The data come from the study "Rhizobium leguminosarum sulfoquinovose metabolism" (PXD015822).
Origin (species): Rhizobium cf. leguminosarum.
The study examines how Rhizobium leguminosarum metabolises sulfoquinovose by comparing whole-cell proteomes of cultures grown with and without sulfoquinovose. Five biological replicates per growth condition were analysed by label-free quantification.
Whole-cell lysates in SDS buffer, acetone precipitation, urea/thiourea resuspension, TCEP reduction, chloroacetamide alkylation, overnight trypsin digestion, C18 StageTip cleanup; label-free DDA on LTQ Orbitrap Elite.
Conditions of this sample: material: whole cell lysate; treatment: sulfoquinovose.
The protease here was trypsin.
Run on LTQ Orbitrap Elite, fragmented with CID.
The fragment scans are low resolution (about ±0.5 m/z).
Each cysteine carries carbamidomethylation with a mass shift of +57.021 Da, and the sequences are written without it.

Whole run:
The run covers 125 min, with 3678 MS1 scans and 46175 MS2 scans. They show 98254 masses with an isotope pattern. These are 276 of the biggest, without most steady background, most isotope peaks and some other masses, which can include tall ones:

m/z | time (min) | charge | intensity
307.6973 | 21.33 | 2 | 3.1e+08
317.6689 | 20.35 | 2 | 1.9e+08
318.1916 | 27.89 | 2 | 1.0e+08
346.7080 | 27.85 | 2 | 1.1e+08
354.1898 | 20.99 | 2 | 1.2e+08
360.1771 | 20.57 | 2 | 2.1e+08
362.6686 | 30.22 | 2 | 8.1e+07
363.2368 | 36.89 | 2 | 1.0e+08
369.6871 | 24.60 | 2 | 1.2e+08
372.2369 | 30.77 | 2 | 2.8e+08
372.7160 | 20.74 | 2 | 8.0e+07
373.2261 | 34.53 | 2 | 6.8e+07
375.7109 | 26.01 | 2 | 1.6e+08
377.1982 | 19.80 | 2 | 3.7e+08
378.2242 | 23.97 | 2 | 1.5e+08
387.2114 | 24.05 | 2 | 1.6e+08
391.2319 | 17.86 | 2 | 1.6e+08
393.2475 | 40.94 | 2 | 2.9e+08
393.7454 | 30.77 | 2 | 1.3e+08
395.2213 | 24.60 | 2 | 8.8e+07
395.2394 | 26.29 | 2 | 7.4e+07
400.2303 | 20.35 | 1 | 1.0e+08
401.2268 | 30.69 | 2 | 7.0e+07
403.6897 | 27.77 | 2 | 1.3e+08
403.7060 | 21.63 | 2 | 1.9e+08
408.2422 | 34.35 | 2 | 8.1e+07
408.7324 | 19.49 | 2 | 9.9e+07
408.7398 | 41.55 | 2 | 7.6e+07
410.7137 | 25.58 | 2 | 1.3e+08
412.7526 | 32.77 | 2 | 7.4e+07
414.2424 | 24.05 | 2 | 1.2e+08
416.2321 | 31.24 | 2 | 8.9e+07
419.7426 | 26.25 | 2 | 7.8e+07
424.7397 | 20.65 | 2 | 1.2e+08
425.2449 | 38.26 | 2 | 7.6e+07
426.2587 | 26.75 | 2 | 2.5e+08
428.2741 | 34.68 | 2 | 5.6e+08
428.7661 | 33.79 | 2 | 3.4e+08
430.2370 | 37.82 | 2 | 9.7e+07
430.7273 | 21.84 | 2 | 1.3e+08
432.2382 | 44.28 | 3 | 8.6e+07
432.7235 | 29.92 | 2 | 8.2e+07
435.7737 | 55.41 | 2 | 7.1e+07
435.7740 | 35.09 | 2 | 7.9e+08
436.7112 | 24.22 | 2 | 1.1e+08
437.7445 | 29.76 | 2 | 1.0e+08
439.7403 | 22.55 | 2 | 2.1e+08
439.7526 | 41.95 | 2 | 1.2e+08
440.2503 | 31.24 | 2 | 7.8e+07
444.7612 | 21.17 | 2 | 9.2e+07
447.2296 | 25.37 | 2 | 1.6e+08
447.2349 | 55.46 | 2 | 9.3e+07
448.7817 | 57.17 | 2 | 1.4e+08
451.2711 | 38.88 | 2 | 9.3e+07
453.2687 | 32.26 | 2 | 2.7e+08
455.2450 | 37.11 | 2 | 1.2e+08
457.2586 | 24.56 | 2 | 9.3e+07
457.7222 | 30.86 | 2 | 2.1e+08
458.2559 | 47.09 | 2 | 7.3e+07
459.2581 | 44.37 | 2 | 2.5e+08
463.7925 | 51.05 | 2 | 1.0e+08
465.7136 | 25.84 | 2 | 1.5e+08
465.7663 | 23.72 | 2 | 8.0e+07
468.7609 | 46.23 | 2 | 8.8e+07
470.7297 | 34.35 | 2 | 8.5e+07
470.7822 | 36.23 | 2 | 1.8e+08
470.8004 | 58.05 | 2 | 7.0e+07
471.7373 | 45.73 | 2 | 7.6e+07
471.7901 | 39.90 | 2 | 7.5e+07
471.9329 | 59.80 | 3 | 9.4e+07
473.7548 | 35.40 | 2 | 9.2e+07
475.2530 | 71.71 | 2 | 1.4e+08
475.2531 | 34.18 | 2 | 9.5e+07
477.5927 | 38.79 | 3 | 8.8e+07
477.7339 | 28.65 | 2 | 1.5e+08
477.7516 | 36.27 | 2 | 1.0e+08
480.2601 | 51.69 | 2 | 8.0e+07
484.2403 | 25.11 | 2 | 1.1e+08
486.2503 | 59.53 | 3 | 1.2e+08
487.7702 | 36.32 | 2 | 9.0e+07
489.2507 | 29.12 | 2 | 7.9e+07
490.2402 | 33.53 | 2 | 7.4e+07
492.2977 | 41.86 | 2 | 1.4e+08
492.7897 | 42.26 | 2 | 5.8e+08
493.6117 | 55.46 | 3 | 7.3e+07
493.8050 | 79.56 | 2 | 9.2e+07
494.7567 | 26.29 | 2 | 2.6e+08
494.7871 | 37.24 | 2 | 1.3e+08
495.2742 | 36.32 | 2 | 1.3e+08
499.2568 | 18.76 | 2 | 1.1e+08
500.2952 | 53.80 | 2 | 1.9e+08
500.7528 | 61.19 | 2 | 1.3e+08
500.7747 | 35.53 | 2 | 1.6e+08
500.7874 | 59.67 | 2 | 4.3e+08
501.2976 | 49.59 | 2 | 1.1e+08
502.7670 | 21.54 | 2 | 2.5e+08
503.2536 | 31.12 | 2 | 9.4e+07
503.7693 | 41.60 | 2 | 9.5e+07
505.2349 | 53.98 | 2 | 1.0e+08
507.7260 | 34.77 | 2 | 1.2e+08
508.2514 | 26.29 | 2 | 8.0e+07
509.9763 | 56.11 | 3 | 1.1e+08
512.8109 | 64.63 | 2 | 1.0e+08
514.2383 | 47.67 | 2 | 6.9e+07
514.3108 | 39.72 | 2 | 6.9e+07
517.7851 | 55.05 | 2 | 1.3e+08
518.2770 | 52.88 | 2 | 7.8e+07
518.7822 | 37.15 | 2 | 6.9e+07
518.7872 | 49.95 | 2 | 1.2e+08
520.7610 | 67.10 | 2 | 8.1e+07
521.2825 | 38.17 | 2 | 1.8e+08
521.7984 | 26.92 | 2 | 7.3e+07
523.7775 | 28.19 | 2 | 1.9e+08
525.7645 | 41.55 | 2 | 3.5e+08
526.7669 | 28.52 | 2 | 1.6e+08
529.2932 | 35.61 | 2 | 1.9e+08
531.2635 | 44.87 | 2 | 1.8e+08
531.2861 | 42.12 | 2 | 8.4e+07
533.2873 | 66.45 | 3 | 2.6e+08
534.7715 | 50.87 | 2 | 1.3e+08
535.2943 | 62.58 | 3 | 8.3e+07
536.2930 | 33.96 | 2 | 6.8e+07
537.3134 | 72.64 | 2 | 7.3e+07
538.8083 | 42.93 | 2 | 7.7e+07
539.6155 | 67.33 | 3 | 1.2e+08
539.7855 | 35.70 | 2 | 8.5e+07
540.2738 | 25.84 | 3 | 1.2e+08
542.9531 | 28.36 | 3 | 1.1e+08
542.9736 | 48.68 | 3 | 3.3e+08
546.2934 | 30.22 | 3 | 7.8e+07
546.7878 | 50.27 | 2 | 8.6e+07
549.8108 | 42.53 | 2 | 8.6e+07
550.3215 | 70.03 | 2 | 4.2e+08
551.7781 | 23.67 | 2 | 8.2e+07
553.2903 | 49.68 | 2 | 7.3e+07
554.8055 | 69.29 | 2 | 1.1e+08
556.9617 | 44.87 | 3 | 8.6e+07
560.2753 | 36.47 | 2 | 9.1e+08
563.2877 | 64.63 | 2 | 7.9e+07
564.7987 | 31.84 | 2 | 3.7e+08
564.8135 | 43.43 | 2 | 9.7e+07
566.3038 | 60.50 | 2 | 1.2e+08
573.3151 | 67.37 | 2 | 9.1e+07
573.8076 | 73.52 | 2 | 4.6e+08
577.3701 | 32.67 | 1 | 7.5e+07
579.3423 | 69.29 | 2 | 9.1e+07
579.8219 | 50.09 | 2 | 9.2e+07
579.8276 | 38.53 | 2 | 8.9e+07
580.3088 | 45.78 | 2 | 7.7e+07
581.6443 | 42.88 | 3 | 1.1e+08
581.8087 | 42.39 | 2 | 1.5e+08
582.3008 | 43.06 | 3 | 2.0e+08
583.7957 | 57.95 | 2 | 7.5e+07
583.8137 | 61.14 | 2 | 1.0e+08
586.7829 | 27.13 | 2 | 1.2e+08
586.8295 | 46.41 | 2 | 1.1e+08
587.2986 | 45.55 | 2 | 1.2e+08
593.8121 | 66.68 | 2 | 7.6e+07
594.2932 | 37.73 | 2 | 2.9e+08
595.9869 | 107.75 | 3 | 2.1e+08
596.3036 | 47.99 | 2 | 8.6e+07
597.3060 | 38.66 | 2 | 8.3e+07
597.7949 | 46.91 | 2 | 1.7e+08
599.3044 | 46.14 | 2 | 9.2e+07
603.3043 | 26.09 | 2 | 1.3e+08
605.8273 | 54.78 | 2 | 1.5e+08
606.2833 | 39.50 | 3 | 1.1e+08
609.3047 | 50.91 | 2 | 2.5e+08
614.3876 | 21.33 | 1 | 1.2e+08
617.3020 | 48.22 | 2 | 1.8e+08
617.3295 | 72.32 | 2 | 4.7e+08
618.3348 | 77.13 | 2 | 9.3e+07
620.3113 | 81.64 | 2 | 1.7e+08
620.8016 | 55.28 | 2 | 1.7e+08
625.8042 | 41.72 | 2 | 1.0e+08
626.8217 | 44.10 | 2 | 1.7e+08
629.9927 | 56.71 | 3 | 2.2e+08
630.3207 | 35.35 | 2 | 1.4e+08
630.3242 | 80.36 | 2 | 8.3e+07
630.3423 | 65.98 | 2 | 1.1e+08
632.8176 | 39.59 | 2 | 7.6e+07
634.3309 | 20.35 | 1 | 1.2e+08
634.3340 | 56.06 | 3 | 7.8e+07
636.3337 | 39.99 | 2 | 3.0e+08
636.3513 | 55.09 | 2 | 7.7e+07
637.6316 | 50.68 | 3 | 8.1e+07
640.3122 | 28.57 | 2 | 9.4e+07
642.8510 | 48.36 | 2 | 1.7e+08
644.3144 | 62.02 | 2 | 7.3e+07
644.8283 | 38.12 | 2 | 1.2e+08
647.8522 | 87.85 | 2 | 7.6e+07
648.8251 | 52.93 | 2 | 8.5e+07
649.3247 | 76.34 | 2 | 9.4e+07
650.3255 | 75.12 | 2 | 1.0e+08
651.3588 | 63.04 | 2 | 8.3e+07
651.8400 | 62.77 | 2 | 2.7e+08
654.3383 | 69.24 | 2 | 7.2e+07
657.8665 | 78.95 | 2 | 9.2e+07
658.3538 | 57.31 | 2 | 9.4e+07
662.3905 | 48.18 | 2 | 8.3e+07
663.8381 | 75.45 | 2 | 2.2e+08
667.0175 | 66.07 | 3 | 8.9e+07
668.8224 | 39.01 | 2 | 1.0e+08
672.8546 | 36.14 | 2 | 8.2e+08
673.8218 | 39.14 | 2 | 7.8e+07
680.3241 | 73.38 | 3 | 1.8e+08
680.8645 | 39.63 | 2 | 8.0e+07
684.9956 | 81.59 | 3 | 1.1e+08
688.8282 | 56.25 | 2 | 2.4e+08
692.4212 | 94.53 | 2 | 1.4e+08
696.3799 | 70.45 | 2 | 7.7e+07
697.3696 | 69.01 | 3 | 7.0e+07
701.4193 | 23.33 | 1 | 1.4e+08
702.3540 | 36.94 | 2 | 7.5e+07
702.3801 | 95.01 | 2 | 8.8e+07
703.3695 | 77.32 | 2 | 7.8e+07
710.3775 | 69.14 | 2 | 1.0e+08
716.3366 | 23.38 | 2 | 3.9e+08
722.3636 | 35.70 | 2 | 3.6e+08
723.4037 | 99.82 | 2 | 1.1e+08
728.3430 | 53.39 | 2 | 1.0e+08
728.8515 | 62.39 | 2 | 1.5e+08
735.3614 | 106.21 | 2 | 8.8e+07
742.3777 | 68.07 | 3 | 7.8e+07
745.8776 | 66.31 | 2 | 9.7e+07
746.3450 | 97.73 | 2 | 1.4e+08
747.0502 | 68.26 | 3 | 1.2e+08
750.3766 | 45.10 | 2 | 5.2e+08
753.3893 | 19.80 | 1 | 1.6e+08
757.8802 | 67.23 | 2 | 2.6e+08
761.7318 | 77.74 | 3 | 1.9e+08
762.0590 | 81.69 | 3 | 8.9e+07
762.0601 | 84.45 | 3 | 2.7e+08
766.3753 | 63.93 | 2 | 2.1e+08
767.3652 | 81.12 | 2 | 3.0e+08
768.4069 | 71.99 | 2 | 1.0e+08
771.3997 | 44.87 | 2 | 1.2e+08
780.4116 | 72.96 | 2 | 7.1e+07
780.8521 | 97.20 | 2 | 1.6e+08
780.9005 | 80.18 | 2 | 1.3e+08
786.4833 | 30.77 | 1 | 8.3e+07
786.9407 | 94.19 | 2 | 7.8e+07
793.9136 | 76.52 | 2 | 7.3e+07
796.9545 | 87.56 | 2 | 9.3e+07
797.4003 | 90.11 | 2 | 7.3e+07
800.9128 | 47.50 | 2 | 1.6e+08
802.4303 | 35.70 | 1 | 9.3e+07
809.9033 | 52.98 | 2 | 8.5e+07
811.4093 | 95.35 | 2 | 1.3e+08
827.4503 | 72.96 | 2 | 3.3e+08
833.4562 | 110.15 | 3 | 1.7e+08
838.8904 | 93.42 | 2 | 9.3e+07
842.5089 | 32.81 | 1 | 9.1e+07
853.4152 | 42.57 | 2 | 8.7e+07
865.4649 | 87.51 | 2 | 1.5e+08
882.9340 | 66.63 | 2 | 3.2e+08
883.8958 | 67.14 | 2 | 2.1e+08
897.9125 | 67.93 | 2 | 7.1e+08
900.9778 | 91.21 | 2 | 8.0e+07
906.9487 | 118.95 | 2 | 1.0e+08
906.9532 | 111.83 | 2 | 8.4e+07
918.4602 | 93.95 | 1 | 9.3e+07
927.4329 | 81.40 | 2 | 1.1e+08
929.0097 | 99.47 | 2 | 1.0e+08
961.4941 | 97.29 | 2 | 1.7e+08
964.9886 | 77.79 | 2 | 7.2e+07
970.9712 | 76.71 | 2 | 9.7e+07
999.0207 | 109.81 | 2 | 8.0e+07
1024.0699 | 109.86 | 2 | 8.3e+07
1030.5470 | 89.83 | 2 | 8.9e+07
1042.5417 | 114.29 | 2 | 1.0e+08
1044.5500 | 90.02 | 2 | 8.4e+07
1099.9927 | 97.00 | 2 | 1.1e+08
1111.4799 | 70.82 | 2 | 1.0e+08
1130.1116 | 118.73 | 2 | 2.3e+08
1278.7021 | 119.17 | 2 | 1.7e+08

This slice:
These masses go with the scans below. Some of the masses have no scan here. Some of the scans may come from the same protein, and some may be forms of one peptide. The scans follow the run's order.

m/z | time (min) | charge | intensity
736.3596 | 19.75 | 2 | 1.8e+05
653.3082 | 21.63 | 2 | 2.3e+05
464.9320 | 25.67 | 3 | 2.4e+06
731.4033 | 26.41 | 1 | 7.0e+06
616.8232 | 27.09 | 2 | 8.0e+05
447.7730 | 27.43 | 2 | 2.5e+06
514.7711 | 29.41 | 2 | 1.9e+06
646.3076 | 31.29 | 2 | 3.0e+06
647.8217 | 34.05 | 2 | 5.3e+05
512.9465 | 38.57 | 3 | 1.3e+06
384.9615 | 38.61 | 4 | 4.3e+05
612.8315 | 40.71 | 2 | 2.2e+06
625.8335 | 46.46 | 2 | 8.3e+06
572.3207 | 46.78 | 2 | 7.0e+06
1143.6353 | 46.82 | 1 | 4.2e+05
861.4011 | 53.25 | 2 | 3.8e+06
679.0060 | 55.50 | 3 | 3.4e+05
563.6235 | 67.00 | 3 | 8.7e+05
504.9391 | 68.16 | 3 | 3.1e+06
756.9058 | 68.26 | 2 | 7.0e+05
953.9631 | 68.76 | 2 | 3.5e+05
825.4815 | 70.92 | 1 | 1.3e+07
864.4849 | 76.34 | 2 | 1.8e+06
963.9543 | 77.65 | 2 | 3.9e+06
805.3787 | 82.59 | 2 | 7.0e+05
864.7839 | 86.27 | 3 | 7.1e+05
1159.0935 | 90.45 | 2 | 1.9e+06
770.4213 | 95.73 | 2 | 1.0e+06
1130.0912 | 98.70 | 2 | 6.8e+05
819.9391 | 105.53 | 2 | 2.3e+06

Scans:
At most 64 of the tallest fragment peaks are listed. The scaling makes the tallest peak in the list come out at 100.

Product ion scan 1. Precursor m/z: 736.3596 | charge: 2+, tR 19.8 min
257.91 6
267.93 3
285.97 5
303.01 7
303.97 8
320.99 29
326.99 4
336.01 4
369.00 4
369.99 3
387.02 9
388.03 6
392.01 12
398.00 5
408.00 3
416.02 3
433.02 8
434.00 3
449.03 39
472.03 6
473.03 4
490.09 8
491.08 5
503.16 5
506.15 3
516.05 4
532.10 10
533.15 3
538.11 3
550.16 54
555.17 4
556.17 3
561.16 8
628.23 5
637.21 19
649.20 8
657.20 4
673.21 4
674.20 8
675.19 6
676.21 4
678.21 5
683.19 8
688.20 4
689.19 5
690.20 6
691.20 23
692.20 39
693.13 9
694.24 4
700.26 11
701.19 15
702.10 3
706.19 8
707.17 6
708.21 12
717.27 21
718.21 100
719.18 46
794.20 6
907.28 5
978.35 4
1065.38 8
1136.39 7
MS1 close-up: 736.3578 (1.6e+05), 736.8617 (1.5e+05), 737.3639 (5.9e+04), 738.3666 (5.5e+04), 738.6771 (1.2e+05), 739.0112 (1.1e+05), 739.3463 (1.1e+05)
Candidates:
1. VVHASALSNSSDER, probability 90%
From: Cell division protein FtsA (ftsA, A0A179BX93, Rhizobium leguminosarum)
Identified fragments: 303.97 = y2+, 506.15 = y4+, 637.21 = y12++, 689.19 = y6-H2O+, 690.20 = y6-NH3+, 794.20 = y7+, 907.28 = y8+, 978.35 = y9+, 1065.38 = y10+, 1136.39 = y11+

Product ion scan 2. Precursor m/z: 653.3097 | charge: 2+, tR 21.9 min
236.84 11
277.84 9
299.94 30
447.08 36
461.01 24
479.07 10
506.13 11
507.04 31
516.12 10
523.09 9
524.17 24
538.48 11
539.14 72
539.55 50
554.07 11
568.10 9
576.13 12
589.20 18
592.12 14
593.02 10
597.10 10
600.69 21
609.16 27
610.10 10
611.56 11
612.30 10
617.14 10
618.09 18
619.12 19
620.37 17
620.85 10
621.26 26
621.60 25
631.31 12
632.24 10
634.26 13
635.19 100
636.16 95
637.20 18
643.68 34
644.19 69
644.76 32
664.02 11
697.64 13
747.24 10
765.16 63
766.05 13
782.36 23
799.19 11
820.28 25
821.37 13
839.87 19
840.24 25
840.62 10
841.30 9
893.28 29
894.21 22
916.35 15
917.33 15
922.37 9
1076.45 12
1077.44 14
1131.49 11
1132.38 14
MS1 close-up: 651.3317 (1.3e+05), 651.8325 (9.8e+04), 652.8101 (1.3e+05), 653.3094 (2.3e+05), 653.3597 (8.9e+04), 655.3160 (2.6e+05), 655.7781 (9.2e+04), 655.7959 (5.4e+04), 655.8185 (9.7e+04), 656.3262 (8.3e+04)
Candidates:
1. IDALKEEGCDR, probability 99%
From: Ferrochelatase (hemH, A0A2Z4YES1, Rhizobium leguminosarum)
Identified fragments: 299.94 = b3+, 447.08 = y7++, 507.04 = y4+, 524.17 = b5-NH3+, 539.14 = y9++, 618.09 = y5-H2O+, 619.12 = y5-NH3+, 636.16 = y5+, 637.20 = y5+ 13C, 644.19 = precursor-H2O++, 765.16 = y6+, 766.05 = y6+ 13C, 782.36 = b7-NH3+, 893.28 = y7+, 1077.44 = y9+, 1131.49 = b10+

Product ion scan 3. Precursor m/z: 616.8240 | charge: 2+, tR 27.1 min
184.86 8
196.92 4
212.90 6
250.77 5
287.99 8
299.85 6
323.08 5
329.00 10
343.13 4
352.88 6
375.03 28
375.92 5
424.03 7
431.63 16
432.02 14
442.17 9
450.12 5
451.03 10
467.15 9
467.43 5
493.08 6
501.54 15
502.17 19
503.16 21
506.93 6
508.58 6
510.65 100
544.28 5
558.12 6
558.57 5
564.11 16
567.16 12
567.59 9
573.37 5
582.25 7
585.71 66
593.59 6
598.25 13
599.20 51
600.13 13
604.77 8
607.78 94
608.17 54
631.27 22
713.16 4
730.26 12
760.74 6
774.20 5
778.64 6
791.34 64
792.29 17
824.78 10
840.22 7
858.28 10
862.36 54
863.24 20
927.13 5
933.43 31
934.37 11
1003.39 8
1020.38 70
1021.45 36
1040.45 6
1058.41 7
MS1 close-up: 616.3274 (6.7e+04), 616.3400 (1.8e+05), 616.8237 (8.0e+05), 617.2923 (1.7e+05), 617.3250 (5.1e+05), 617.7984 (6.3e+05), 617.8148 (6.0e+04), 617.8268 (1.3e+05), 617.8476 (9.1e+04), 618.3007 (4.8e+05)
Candidates:
1. VLSAACQQSLR, probability 99%
From: Cell division protein FtsA (ftsA, A0A179BX93, Rhizobium leguminosarum)
Identified fragments: 287.99 = y2+, 343.13 = a4+, 375.03 = y3+, 375.92 = y3+ 13C, 431.63 = y7++, 442.17 = b5+, 467.15 = y8++, 503.16 = y4+, 510.65 = y9++, 567.16 = y10++, 607.78 = precursor-H2O++, 631.27 = y5+, 713.16 = b7-NH3+, 730.26 = b7+, 774.20 = y6-NH3+, 791.34 = y6+, 792.29 = y6+ 13C, 858.28 = b8+, 862.36 = y7+, 863.24 = y7+ 13C, 933.43 = y8+, 934.37 = y8+ 13C, 1003.39 = y9-NH3+, 1020.38 = y9+, 1021.45 = y9+ 13C, 1040.45 = b10-H2O+, 1058.41 = b10+

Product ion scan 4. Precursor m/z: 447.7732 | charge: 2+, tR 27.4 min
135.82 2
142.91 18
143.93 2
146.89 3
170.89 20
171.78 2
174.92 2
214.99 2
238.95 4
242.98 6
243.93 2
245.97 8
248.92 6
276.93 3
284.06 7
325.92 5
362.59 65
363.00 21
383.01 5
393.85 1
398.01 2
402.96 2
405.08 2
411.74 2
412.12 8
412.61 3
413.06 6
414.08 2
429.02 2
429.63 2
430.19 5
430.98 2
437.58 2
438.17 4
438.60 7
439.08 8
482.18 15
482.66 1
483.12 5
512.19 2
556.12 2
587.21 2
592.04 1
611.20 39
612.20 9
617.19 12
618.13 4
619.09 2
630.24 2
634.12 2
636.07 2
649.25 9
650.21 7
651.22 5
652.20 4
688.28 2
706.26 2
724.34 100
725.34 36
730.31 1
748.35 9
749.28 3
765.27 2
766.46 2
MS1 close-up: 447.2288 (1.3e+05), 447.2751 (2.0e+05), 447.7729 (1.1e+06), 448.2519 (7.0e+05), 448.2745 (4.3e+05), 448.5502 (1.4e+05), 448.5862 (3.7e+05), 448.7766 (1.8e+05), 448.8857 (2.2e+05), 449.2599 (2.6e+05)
Candidates:
1. AVLEVHVK, probability 99%
From: Lipopolysaccharide export system ATP-binding protein (GGE66_002553, A0A7W9ZSD3, Rhizobium leguminosarum)
Identified fragments: 142.91 = a2+, 146.89 = y1+, 170.89 = b2+, 245.97 = y2+, 284.06 = b3+, 362.59 = y6++, 383.01 = y3+, 412.12 = y7++, 413.06 = b4+, 414.08 = b4+ 13C, 438.60 = precursor-H2O++, 482.18 = y4+, 611.20 = y5+, 612.20 = y5+ 13C, 649.25 = b6+, 724.34 = y6+, 725.34 = y6+ 13C, 748.35 = b7+, 749.28 = b7+ 13C

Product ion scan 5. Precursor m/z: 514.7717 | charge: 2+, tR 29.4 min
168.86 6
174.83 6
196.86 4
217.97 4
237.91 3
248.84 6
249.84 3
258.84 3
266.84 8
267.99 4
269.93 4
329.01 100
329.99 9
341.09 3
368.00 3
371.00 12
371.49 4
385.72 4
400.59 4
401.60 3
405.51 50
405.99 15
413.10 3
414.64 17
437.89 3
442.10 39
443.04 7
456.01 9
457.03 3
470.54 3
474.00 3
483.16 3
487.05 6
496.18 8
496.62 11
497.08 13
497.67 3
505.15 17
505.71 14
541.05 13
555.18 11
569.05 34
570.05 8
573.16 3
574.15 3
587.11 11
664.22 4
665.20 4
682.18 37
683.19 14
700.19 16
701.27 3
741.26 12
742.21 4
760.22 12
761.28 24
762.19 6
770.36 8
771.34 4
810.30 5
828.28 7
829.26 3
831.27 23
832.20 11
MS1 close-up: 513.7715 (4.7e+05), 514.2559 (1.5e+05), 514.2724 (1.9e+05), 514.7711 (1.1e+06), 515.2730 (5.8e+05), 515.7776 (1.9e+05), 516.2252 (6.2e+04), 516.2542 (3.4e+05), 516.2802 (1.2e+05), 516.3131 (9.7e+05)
Candidates:
1. EESQILPGR, probability 99%
From: Cell division protein FtsA (ftsA, A0A179BX93, Rhizobium leguminosarum)
Identified fragments: 329.01 = y3+, 442.10 = y4+, 443.04 = y4+ 13C, 456.01 = b4-H2O+, 474.00 = b4+, 505.71 = precursor-H2O++, 555.18 = y5+, 569.05 = b5-H2O+, 587.11 = b5+, 682.18 = b6-H2O+, 700.19 = b6+, 701.27 = b6+ 13C, 770.36 = y7+, 771.34 = y7+ 13C

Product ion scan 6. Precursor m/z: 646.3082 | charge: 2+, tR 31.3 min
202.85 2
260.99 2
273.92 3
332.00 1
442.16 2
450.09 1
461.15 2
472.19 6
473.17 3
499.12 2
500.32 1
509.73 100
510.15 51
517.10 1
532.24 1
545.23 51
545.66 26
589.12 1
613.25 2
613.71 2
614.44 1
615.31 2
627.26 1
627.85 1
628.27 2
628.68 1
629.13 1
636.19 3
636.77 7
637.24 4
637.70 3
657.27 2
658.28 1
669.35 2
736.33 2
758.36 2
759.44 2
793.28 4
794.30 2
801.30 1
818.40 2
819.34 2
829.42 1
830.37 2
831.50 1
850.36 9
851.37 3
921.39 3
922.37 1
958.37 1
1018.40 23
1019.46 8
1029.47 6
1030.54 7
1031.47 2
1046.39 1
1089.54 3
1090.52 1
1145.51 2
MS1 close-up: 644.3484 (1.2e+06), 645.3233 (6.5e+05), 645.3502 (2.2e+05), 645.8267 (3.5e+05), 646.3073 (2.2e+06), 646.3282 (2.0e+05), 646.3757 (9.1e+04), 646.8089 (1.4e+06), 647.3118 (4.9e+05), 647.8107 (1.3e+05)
Candidates:
1. AMAPAGGGNDGFVK, probability 99%
From: ABC transporter (HLI17_17220, A0A7Y2R613, Rhizobium laguerreae)
Identified fragments: 273.92 = b3+, 509.73 = y11++, 545.23 = y12++, 613.25 = b8+, 637.24 = precursor-H2O++, 793.28 = y8+, 794.30 = y8+ 13C, 850.36 = y9+, 851.37 = y9+ 13C, 921.39 = y10+, 922.37 = y10+ 13C, 1018.40 = y11+, 1019.46 = y11+ 13C, 1029.47 = b12-NH3+, 1089.54 = y12+, 1090.52 = y12+ 13C

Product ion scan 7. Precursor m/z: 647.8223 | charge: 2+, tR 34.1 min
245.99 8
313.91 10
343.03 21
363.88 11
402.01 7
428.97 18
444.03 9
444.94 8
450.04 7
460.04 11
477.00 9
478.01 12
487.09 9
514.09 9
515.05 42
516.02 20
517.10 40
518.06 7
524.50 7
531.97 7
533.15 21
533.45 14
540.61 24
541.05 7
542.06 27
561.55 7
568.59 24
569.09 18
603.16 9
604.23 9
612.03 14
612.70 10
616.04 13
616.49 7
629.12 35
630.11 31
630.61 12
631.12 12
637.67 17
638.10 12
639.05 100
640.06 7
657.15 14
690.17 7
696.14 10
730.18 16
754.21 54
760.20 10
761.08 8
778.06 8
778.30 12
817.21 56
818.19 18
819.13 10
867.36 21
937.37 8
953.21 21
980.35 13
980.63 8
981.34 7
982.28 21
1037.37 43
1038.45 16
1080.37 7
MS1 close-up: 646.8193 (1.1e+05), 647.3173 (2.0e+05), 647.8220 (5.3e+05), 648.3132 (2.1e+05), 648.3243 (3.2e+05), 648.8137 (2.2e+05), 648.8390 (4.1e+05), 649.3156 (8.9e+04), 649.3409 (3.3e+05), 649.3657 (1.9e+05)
Candidates: no reliable match

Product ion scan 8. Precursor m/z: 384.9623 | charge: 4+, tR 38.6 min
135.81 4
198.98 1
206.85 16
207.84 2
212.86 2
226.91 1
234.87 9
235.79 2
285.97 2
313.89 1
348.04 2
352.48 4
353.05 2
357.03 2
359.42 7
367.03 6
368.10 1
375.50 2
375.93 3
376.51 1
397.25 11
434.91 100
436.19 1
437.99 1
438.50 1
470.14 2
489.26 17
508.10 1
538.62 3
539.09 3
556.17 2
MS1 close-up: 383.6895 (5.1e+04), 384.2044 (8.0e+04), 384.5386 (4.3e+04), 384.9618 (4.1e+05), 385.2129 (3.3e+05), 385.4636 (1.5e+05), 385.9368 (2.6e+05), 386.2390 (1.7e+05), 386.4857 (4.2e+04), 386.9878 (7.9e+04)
Candidates:
1. AYIIHAGEVLTHGR, probability 99%
From: Lipopolysaccharide export system ATP-binding protein (GGE66_002553, A0A7W9ZSD3, Rhizobium leguminosarum)
Identified fragments: 135.81 = Imm-Y, 206.85 = a2+, 234.87 = b2+, 397.25 = y11+++ or y7-H2O++, 434.91 = y8++ or y12+++, 489.26 = y13+++, 538.62 = y10++

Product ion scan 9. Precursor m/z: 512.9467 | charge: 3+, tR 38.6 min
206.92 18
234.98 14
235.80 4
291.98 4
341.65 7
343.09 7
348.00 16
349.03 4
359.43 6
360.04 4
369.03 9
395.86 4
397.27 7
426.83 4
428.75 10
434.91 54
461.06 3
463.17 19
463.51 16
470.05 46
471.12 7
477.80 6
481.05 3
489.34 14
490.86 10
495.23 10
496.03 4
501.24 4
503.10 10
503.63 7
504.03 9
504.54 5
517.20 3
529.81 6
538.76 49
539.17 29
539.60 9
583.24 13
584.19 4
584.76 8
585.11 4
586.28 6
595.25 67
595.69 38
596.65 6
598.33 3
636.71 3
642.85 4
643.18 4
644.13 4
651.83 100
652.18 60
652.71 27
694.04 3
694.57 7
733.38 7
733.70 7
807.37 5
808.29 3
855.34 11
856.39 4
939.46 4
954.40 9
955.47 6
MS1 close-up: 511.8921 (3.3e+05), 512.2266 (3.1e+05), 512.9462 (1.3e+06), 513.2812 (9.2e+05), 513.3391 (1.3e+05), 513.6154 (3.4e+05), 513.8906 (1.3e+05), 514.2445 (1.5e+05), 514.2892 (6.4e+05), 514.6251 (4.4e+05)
The same neutral mass as scan 8, in a different charge state and at about the same time. Shared peaks include scan 8's b2+, y10++ and y13+++.
Candidates:
1. AYIIHAGEVLTHGR, probability 99%
From: Lipopolysaccharide export system ATP-binding protein (GGE66_002553, A0A7W9ZSD3, Rhizobium leguminosarum)
Identified fragments: 206.92 = a2+, 234.98 = b2+, 348.00 = b3+, 369.03 = y3+, 434.91 = y8++ or y12+++, 470.05 = y4+ or y9++, 477.80 = b9++, 489.34 = y13+++, 538.76 = y10++, 583.24 = y5+, 584.19 = y5+ 13C, 584.76 = b11++, 595.25 = y11++, 598.33 = b5+, 651.83 = y12++, 733.38 = y13++, 855.34 = b8+, 856.39 = b8+ 13C, 939.46 = y9+, 954.40 = b9+, 955.47 = b9+ 13C

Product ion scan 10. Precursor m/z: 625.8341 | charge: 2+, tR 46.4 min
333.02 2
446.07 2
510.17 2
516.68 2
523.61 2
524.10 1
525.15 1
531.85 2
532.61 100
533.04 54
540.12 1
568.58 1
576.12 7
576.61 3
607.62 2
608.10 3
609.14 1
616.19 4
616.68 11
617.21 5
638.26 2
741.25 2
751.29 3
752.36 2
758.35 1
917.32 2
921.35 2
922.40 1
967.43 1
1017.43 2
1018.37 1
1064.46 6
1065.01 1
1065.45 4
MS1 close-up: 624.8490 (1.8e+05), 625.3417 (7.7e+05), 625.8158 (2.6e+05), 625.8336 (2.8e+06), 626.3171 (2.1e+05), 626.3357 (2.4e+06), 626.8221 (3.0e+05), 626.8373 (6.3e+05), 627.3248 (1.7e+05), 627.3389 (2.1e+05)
Candidates:
1. VSPSEIQYLSK, probability 99%
From: ABC transporter (HLI17_17220, A0A7Y2R613, Rhizobium laguerreae)
Identified fragments: 510.17 = y4+, 532.61 = y9++, 576.12 = y10++, 616.68 = precursor-H2O++, 741.25 = b7+, 751.29 = y6+, 752.36 = y6+ 13C, 1017.43 = b9+, 1018.37 = b9+ 13C, 1064.46 = y9+

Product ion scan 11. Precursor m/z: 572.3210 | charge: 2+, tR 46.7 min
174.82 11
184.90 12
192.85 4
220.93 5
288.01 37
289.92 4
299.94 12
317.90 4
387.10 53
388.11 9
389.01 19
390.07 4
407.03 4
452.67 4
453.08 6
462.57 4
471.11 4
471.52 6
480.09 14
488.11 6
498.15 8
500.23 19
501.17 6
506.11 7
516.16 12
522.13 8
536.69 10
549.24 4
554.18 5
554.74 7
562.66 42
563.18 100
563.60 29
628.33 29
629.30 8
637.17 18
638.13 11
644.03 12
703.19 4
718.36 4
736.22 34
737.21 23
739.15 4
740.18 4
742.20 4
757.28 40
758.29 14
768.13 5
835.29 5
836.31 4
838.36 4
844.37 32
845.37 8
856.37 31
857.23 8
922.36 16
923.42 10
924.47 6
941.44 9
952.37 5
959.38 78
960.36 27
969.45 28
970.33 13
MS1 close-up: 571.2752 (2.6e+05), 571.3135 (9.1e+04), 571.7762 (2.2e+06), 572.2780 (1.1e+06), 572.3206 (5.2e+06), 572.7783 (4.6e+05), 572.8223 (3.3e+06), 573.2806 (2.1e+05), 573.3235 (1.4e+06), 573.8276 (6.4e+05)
Candidates:
1. ALDSEQIVIR, probability 99%
From: ABC transporter (HLI17_17220, A0A7Y2R613, Rhizobium laguerreae)
Identified fragments: 184.90 = b2+, 288.01 = y2+, 299.94 = b3+, 387.10 = y3+ or b4+, 480.09 = y8++, 488.11 = a5+, 498.15 = b5-H2O+, 500.23 = y4+, 501.17 = y4+ 13C, 516.16 = b5+, 536.69 = y9++, 563.18 = precursor-H2O++, 628.33 = y5+, 629.30 = y5+ 13C, 644.03 = b6+, 739.15 = b7-H2O+, 757.28 = y6+ or b7+, 838.36 = b8-H2O+, 844.37 = y7+, 845.37 = y7+ 13C, 856.37 = b8+, 857.23 = b8+ 13C, 941.44 = a9+ or y8-H2O+, 952.37 = b9-NH3+, 959.38 = y8+, 960.36 = y8+ 13C, 969.45 = b9+, 970.33 = b9+ 13C

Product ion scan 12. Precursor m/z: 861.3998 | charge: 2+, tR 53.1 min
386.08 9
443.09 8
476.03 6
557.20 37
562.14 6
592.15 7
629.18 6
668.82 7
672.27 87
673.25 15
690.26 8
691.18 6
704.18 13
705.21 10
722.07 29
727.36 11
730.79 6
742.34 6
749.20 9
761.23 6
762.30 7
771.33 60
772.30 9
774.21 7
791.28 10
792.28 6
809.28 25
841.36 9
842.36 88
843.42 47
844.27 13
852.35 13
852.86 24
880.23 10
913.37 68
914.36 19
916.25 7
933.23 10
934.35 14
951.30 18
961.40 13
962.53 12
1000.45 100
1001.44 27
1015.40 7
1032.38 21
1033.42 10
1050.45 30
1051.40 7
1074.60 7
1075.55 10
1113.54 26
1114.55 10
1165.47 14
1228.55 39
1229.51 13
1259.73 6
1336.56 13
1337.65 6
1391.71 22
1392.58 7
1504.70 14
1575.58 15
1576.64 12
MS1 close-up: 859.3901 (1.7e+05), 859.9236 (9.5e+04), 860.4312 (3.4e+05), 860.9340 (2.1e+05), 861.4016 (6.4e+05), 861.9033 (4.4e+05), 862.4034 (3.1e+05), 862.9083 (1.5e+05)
Candidates:
1. NDTYDLSAAVDGGGPAAK, probability 99%
From: ABC transporter (HLI17_17220, A0A7Y2R613, Rhizobium laguerreae)
Identified fragments: 386.08 = y4+ or y9++, 443.09 = y5+, 476.03 = b4-H2O+, 557.20 = y7+, 592.15 = b5-NH3+, 672.27 = y8+, 673.25 = y8+ 13C, 704.18 = b6-H2O+, 771.33 = y9+, 772.30 = y9+ 13C, 791.28 = b7-H2O+, 809.28 = b7+, 842.36 = y10+, 843.42 = y10+ 13C, 880.23 = b8+, 913.37 = y11+, 914.36 = y11+ 13C, 934.35 = b9-NH3+, 951.30 = b9+, 1000.45 = y12+, 1001.44 = y12+ 13C, 1032.38 = b10-H2O+, 1050.45 = b10+, 1051.40 = b10+ 13C, 1113.54 = y13+, 1114.55 = y13+ 13C, 1165.47 = b11+, 1228.55 = y14+, 1229.51 = y14+ 13C, 1336.56 = b14+, 1337.65 = b14+ 13C, 1391.71 = y15+, 1392.58 = y15+ 13C, 1504.70 = b16+, 1575.58 = b17+, 1576.64 = b17+ 13C

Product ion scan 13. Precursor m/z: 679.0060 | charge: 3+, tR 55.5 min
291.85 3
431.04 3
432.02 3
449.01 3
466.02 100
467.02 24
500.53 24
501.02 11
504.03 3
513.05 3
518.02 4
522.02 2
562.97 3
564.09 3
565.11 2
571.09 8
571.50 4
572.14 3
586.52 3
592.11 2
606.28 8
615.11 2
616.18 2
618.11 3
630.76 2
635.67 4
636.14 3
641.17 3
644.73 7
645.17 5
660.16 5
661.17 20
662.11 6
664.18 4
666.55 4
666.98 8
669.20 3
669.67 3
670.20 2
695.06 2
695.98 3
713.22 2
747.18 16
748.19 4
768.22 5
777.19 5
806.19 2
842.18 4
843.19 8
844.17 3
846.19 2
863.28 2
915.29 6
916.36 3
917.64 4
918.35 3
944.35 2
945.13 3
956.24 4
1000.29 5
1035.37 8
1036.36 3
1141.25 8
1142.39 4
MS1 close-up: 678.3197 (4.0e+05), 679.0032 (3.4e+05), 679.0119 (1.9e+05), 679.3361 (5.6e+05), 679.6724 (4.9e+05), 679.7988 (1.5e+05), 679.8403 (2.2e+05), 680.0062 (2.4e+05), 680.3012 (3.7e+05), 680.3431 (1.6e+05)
Candidates:
1. KYGTLTIEEPGVGDDDIGR, probability 95%
From: CDP-diacylglycerol--serine O-phosphatidyltransferase (GGE16_001258, A0AAE2SV86, Rhizobium leguminosarum)
Identified fragments: 500.53 = y10++, 644.73 = b12++, 747.18 = y7+, 748.19 = y7+ 13C, 777.19 = b7+, 1000.29 = y10+, 1035.37 = b9+, 1036.36 = b9+ 13C

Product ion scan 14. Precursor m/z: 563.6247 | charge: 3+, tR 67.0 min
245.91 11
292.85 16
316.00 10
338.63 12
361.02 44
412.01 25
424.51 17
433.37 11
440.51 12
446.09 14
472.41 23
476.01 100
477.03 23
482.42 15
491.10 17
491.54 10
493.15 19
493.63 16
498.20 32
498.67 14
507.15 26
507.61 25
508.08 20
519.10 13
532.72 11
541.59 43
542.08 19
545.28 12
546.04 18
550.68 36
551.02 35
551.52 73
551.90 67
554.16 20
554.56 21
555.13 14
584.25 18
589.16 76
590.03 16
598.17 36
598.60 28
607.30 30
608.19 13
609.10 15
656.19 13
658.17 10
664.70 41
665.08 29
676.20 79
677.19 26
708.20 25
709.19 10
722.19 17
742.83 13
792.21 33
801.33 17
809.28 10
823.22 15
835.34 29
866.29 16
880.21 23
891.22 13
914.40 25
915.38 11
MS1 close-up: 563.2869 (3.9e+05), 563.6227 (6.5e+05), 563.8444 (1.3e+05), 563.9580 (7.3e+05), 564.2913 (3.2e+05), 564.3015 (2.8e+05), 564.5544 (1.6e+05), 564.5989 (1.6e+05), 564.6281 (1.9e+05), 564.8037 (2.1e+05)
Candidates:
1. SVLHSLATGFSLDGER, probability 99%
From: Cell division protein FtsA (ftsA, A0A179BX93, Rhizobium leguminosarum)
Identified fragments: 361.02 = y3+, 440.51 = y8++, 476.01 = y4+, 477.03 = y4+ 13C, 491.10 = y9++, 498.20 = b10-H2O++, 507.15 = b10++, 541.59 = b11-H2O++, 550.68 = b11++, 589.16 = y5+, 590.03 = y5+ 13C, 598.17 = b12-H2O++, 607.30 = b12++, 658.17 = y6-H2O+, 664.70 = b13++, 676.20 = y6+, 677.19 = y6+ 13C, 708.20 = b7+, 709.19 = b7+ 13C, 801.33 = y15++, 809.28 = b8+, 823.22 = y7+, 866.29 = b9+, 880.21 = y8+

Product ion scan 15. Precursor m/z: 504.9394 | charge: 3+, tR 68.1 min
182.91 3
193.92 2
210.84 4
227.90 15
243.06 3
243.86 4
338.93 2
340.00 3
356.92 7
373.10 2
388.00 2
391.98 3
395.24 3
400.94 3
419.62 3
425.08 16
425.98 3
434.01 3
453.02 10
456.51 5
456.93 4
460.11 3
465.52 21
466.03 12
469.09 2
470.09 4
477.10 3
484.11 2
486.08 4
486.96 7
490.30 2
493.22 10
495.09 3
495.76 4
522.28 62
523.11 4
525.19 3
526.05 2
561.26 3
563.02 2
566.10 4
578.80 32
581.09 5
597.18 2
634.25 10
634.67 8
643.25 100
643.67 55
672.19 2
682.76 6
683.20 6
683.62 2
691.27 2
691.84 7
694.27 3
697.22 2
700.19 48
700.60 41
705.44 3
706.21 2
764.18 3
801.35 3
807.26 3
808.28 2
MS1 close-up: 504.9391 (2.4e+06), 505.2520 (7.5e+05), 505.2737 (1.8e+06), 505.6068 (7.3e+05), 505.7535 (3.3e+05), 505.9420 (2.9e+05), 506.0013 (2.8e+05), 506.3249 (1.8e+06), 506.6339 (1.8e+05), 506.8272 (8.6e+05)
Candidates:
1. LNELLEEFHIQK, probability 99%
From: Lipopolysaccharide export system ATP-binding protein (GGE66_002553, A0A7W9ZSD3, Rhizobium leguminosarum)
Identified fragments: 227.90 = b2+, 388.00 = y3+, 453.02 = b4-NH3+, 465.52 = y7++, 470.09 = b4+, 522.28 = y8++, 525.19 = y4+, 578.80 = y9++, 634.25 = y10-H2O++, 643.25 = y10++, 672.19 = y5+, 700.19 = y11++, 801.35 = y6+

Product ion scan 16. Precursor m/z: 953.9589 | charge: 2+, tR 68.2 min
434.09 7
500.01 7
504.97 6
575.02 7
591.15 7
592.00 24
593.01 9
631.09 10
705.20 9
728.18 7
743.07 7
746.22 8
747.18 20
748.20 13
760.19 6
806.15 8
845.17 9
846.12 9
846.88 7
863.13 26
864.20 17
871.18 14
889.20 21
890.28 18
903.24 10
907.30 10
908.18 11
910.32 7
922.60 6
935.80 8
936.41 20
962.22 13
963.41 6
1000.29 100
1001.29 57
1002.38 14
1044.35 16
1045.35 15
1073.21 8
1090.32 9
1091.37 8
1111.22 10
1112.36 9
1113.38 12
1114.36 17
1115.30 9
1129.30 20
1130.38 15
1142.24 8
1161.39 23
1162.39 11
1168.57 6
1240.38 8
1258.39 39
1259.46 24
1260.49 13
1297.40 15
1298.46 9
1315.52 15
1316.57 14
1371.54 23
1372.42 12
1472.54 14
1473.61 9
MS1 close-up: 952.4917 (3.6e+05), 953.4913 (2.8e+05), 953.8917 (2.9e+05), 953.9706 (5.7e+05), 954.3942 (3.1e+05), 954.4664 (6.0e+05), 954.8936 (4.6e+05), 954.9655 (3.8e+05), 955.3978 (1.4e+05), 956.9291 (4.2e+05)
Relative to scan 13, the neutral mass is about 128.09 Da lighter. The peaks in common include that scan's y7+ and y10+. Moved by the same mass: that scan's b9+ to 907.30 (b8+ here).
Candidates:
1. YGTLTIEEPGVGDDDIGR, probability 90%
From: CDP-diacylglycerol--serine O-phosphatidyltransferase (GGE16_001258, A0AAE2SV86, Rhizobium leguminosarum)
Identified fragments: 575.02 = y5+, 747.18 = y7+, 760.19 = b7-H2O+, 889.20 = b8-H2O+, 903.24 = y9+, 907.30 = b8+, 1000.29 = y10+, 1001.29 = y10+ 13C, 1129.30 = y11+, 1130.38 = y11+ 13C, 1240.38 = y12-H2O+, 1258.39 = y12+, 1259.46 = y12+ 13C, 1371.54 = y13+, 1372.42 = y13+ 13C, 1472.54 = y14+, 1473.61 = y14+ 13C

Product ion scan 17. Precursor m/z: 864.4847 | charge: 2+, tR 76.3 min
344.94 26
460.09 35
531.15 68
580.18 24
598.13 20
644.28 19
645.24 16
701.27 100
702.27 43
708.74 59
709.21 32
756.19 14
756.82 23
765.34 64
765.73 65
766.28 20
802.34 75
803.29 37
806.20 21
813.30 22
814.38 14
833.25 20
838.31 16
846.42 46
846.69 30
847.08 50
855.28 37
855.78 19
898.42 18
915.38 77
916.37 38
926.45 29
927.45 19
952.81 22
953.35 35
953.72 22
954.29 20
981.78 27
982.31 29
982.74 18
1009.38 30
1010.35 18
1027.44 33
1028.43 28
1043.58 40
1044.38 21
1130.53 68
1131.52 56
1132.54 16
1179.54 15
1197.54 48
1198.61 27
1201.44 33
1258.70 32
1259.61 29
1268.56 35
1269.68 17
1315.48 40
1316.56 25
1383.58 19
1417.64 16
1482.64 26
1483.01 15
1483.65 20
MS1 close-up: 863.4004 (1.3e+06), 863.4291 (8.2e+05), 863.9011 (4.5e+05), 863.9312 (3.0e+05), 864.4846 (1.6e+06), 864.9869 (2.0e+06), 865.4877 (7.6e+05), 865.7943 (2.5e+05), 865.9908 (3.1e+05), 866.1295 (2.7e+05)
Candidates:
1. VVLTGGASQLTGLADVAR, probability 99%
From: Cell division protein FtsA (ftsA, A0A179BX93, Rhizobium leguminosarum)
Identified fragments: 460.09 = y4+, 531.15 = y5+, 580.18 = b7-H2O+, 598.13 = b7+, 644.28 = y6+, 701.27 = y7+, 702.27 = y7+ 13C, 708.74 = y15++, 765.34 = y16++, 802.34 = y8+, 803.29 = y8+ 13C, 813.30 = b9+, 814.38 = b9+ 13C, 855.28 = precursor-H2O++, 898.42 = y9-NH3+ or a10+, 915.38 = y9+, 916.37 = y9+ 13C, 926.45 = b10+, 927.45 = b10+ 13C, 1027.44 = b11+, 1043.58 = y10+, 1044.38 = y10+ 13C, 1130.53 = y11+, 1131.52 = y11+ 13C, 1179.54 = b13-H2O+, 1197.54 = b13+, 1198.61 = b13+ 13C, 1201.44 = y12+, 1258.70 = y13+, 1259.61 = y13+ 13C, 1268.56 = b14+, 1269.68 = b14+ 13C, 1315.48 = y14+, 1316.56 = y14+ 13C, 1383.58 = b15+, 1482.64 = b16+

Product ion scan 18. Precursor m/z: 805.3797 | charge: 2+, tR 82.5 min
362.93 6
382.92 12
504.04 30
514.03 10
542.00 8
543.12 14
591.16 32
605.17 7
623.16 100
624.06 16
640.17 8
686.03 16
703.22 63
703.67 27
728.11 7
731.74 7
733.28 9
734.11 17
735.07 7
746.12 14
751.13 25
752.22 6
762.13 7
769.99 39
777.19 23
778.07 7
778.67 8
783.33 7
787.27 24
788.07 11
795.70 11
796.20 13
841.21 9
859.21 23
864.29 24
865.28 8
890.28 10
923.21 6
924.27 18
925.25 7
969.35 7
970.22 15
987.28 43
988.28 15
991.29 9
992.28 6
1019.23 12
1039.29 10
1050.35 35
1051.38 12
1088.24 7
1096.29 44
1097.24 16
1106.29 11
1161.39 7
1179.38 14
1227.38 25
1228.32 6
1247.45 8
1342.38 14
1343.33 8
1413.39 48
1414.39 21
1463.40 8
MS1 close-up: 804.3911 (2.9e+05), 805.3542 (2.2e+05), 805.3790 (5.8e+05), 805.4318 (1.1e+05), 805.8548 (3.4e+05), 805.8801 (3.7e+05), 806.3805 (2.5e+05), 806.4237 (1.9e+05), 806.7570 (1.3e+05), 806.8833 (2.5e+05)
Candidates:
1. FGPEEWLQPYTDK, probability 99%
From: Ferrochelatase (hemH, A0A2Z4YES1, Rhizobium leguminosarum)
Identified fragments: 362.93 = y3+, 542.00 = b5-H2O+, 605.17 = y5-H2O+, 623.16 = y5+, 624.06 = y5+ 13C, 703.22 = y11++, 728.11 = b6-H2O+, 731.74 = y12++, 733.28 = y6-H2O+, 734.11 = y6-NH3+, 735.07 = y6-NH3+ 13C, 746.12 = b6+, 751.13 = y6+, 752.22 = y6+ 13C, 796.20 = precursor-H2O++, 841.21 = b7-H2O+, 859.21 = b7+, 864.29 = y7+, 865.28 = y7+ 13C, 969.35 = b8-H2O+, 970.22 = b8-NH3+, 987.28 = b8+, 988.28 = b8+ 13C, 1050.35 = y8+, 1051.38 = y8+ 13C, 1161.39 = y9-H2O+, 1179.38 = y9+, 1247.45 = b10+, 1463.40 = b12+

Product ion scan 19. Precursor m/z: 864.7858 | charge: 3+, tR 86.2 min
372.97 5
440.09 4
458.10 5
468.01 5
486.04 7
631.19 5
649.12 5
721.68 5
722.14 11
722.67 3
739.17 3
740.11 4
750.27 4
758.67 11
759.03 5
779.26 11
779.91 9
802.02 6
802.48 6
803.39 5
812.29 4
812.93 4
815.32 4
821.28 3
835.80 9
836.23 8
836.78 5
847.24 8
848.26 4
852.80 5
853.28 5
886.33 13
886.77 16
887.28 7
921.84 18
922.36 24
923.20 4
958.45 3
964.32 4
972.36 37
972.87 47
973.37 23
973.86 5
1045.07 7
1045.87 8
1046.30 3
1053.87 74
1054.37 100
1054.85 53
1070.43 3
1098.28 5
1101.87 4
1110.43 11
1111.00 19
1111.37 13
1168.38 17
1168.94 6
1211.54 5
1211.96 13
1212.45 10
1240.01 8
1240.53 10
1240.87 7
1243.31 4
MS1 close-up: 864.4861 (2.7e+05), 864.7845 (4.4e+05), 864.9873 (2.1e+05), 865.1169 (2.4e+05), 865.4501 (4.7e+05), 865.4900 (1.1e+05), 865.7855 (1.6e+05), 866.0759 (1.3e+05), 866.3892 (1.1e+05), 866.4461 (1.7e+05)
Candidates:
1. LGSDIYTATIDLGGQEVELNDLKK, probability 99%
From: Cell division protein FtsA (ftsA, A0A179BX93, Rhizobium leguminosarum)
Identified fragments: 722.14 = y13++, 750.27 = b7+, 779.26 = y14++ or y21+++, 835.80 = y15++, 886.77 = y16++, 921.84 = y17++, 958.45 = y8+, 972.87 = y18++, 1054.37 = y19++, 1111.00 = y20++, 1168.38 = y21++, 1211.96 = y22++, 1240.53 = y23++

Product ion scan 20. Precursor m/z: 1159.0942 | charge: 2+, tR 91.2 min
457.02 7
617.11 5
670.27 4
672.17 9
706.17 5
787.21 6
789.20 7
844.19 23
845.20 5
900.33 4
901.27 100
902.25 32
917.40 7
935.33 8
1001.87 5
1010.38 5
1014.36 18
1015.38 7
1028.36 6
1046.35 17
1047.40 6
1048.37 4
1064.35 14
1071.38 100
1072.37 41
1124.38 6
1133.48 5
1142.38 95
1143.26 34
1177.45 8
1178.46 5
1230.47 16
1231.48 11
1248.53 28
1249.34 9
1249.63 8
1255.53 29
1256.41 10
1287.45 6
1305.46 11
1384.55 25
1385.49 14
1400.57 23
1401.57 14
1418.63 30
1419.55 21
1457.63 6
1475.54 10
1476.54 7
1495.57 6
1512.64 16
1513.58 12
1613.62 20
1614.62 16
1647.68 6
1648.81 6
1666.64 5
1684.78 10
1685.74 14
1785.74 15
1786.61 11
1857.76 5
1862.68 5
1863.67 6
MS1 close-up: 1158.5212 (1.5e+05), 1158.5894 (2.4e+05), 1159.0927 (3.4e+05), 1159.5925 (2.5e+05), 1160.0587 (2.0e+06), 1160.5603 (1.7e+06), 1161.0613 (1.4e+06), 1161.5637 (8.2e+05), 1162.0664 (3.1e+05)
Candidates: no reliable match

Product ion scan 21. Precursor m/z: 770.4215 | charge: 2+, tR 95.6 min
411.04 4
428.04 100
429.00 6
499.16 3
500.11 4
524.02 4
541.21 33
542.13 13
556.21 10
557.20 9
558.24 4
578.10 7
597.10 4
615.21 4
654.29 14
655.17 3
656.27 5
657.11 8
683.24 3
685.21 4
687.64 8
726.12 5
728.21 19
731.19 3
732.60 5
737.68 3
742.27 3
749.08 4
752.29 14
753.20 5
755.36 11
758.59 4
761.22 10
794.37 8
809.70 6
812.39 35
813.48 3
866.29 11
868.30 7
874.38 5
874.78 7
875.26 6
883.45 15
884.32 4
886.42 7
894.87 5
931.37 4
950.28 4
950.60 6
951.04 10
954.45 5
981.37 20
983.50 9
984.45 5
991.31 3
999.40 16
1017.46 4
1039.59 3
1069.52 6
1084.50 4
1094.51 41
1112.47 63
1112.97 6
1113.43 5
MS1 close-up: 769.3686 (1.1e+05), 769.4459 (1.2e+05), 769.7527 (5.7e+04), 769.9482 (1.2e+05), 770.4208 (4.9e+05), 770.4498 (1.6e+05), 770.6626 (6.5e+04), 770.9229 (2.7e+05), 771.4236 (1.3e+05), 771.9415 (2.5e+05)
Candidates:
1. IDLEDAAGTLIPGVR, probability 99%
From: CoA transferase (GR204_26295, A0A6P0BBX3, Rhizobium leguminosarum)
Identified fragments: 428.04 = y4+, 429.00 = y4+ 13C, 541.21 = y5+, 542.13 = y5+ 13C, 654.29 = y6+, 655.17 = y6+ 13C, 656.27 = y13++, 657.11 = b6+, 728.21 = b7+, 755.36 = y7+, 761.22 = precursor-H2O++, 794.37 = y8-H2O+, 812.39 = y8+, 813.48 = y8+ 13C, 868.30 = b9-H2O+, 883.45 = y9+, 884.32 = y9+ 13C, 886.42 = b9+, 954.45 = y10+, 981.37 = b10-H2O+, 999.40 = b10+, 1069.52 = y11+, 1084.50 = a11+, 1094.51 = b11-H2O+, 1112.47 = b11+

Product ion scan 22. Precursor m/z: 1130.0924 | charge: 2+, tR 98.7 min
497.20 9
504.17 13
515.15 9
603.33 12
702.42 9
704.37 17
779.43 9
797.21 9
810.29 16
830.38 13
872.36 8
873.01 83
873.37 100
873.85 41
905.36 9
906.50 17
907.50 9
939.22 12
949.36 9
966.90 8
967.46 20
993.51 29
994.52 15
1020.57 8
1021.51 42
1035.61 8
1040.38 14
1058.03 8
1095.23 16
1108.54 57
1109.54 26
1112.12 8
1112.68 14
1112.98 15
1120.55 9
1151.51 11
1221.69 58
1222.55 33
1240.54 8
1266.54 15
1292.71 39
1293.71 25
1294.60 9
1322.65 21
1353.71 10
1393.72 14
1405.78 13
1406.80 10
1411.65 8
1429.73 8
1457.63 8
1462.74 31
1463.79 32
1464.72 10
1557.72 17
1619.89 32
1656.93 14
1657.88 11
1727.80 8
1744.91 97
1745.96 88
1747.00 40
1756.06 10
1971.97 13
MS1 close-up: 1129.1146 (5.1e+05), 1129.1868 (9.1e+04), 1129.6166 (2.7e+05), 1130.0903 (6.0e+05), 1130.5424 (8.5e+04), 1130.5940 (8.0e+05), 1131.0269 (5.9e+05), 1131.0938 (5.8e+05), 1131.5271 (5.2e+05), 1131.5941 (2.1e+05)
Candidates:
1. LGGVGMPGQGLAIDYQVVTDIR, probability 99%
From: ABC transporter (HLI17_17220, A0A7Y2R613, Rhizobium laguerreae)
Identified fragments: 497.20 = b6-H2O+, 504.17 = y4+, 515.15 = b6+, 603.33 = y5+, 702.42 = y6+, 779.43 = b9-H2O+, 830.38 = y7+, 873.37 = y16++, 966.90 = y18++, 967.46 = b11+, 993.51 = y8+, 994.52 = y8+ 13C, 1020.57 = b12-H2O+, 1021.51 = b12-NH3+, 1108.54 = y9+, 1109.54 = y9+ 13C, 1151.51 = b13+, 1221.69 = y10+, 1222.55 = y10+ 13C, 1266.54 = b14+, 1292.71 = y11+, 1293.71 = y11+ 13C, 1405.78 = y12+, 1406.80 = y12+ 13C, 1411.65 = b15-H2O+, 1429.73 = b15+, 1462.74 = y13+, 1463.79 = y13+ 13C, 1557.72 = b16+, 1656.93 = b17+, 1657.88 = b17+ 13C, 1744.91 = y16+, 1745.96 = y16+ 13C, 1971.97 = b20+

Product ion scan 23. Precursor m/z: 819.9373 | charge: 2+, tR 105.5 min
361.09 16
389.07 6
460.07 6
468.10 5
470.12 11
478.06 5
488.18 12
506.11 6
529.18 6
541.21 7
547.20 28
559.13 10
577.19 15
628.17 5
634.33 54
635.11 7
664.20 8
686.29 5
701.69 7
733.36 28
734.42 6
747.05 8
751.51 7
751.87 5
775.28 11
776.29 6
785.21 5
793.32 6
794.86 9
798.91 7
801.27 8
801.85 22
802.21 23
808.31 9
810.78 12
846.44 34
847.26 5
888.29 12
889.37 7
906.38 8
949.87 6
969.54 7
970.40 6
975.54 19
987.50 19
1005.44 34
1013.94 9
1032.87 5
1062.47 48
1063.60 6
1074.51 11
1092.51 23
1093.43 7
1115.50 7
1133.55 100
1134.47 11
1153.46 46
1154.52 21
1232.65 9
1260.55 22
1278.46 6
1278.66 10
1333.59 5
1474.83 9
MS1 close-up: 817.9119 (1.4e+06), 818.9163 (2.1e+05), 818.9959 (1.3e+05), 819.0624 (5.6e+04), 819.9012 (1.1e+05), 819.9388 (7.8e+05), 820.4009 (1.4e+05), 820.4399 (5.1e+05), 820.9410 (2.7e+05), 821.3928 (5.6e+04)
Candidates:
1. AFSTVASEIVSWTLK, probability 99%
From: ABC transporter (HLI17_17220, A0A7Y2R613, Rhizobium laguerreae)
Identified fragments: 361.09 = y3+, 389.07 = b4-H2O+, 488.18 = b5-H2O+, 506.11 = b5+, 529.18 = y4-H2O+, 547.20 = y4+, 559.13 = b6-H2O+, 577.19 = b6+, 634.33 = y5+, 664.20 = b7+, 733.36 = y6+, 734.42 = y6+ 13C, 775.28 = b8-H2O+, 793.32 = b8+, 810.78 = precursor-H2O++, 846.44 = y7+, 847.26 = y7+ 13C, 888.29 = b9-H2O+, 906.38 = b9+, 975.54 = y8+, 987.50 = b10-H2O+, 1005.44 = b10+, 1062.47 = y9+, 1063.60 = y9+ 13C, 1074.51 = b11-H2O+, 1092.51 = b11+, 1093.43 = b11+ 13C, 1115.50 = y10-H2O+, 1133.55 = y10+, 1134.47 = y10+ 13C, 1232.65 = y11+, 1260.55 = b12-H2O+, 1278.66 = b12+, 1333.59 = y12+

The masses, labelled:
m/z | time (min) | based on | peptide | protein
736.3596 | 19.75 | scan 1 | VVHASALSNSSDER | ftsA
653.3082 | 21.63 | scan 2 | IDALKEEGCDR | hemH
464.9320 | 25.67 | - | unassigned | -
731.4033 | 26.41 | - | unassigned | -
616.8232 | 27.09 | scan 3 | VLSAACQQSLR | ftsA
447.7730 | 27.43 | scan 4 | AVLEVHVK | Lipopolysaccharide export system ATP-binding protein (A0A7W9ZSD3)
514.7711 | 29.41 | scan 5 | EESQILPGR | ftsA
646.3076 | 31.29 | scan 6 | AMAPAGGGNDGFVK | ABC transporter (A0A7Y2R613)
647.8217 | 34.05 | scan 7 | unassigned | -
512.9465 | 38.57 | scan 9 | AYIIHAGEVLTHGR | Lipopolysaccharide export system ATP-binding protein (A0A7W9ZSD3)
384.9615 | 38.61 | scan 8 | AYIIHAGEVLTHGR | Lipopolysaccharide export system ATP-binding protein (A0A7W9ZSD3)
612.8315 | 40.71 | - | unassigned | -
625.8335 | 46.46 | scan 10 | VSPSEIQYLSK | ABC transporter (A0A7Y2R613)
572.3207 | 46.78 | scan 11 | ALDSEQIVIR | ABC transporter (A0A7Y2R613)
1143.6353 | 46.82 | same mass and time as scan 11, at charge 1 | ALDSEQIVIR | ABC transporter (A0A7Y2R613)
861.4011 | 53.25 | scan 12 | NDTYDLSAAVDGGGPAAK | ABC transporter (A0A7Y2R613)
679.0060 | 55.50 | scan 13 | KYGTLTIEEPGVGDDDIGR | CDP-diacylglycerol--serine O-phosphatidyltransferase (A0AAE2SV86)
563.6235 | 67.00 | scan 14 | SVLHSLATGFSLDGER | ftsA
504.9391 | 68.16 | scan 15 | LNELLEEFHIQK | Lipopolysaccharide export system ATP-binding protein (A0A7W9ZSD3)
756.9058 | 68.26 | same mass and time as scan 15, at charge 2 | LNELLEEFHIQK | Lipopolysaccharide export system ATP-binding protein (A0A7W9ZSD3)
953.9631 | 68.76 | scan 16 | YGTLTIEEPGVGDDDIGR | CDP-diacylglycerol--serine O-phosphatidyltransferase (A0AAE2SV86)
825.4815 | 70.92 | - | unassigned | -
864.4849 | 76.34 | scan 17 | VVLTGGASQLTGLADVAR | ftsA
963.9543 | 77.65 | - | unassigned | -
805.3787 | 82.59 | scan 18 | FGPEEWLQPYTDK | hemH
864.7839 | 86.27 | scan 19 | LGSDIYTATIDLGGQEVELNDLKK | ftsA
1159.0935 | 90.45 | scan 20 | unassigned | -
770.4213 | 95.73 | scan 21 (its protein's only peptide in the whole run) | IDLEDAAGTLIPGVR | CoA transferase (A0A6P0BBX3) (rests on one peptide)
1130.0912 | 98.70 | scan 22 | LGGVGMPGQGLAIDYQVVTDIR | ABC transporter (A0A7Y2R613)
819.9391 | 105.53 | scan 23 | AFSTVASEIVSWTLK | ABC transporter (A0A7Y2R613)

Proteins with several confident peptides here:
- Scans 1, 3, 5, 14, 17 and 19: 6 peptides of Cell division protein FtsA (ftsA, A0A179BX93, Rhizobium leguminosarum). These scans cover residues 46-54, 113-147, 151-166, 284-297 and 353-370 of its 443 residues.
- Scans 2 and 18: 2 peptides of Ferrochelatase (hemH, A0A2Z4YES1, Rhizobium leguminosarum). These scans cover residues 142-152 and 269-281 of its 356 residues.
- Scans 4, 8, 9 and 15: 3 peptides of Lipopolysaccharide export system ATP-binding protein (GGE66_002553, A0A7W9ZSD3, Rhizobium leguminosarum). These scans cover residues 127-134, 143-154 and 232-245 of its 266 residues.
- Scans 6, 10, 11, 12, 22 and 23: 6 peptides of ABC transporter (HLI17_17220, A0A7Y2R613, Rhizobium laguerreae). These scans cover residues 36-53, 67-87, 112-133, 169-182 and 187-201 of its 203 residues.
- Scans 13 and 16: 2 peptides of CDP-diacylglycerol--serine O-phosphatidyltransferase (GGE16_001258, A0AAE2SV86, Rhizobium leguminosarum). These scans cover residues 261-279 of its 281 residues.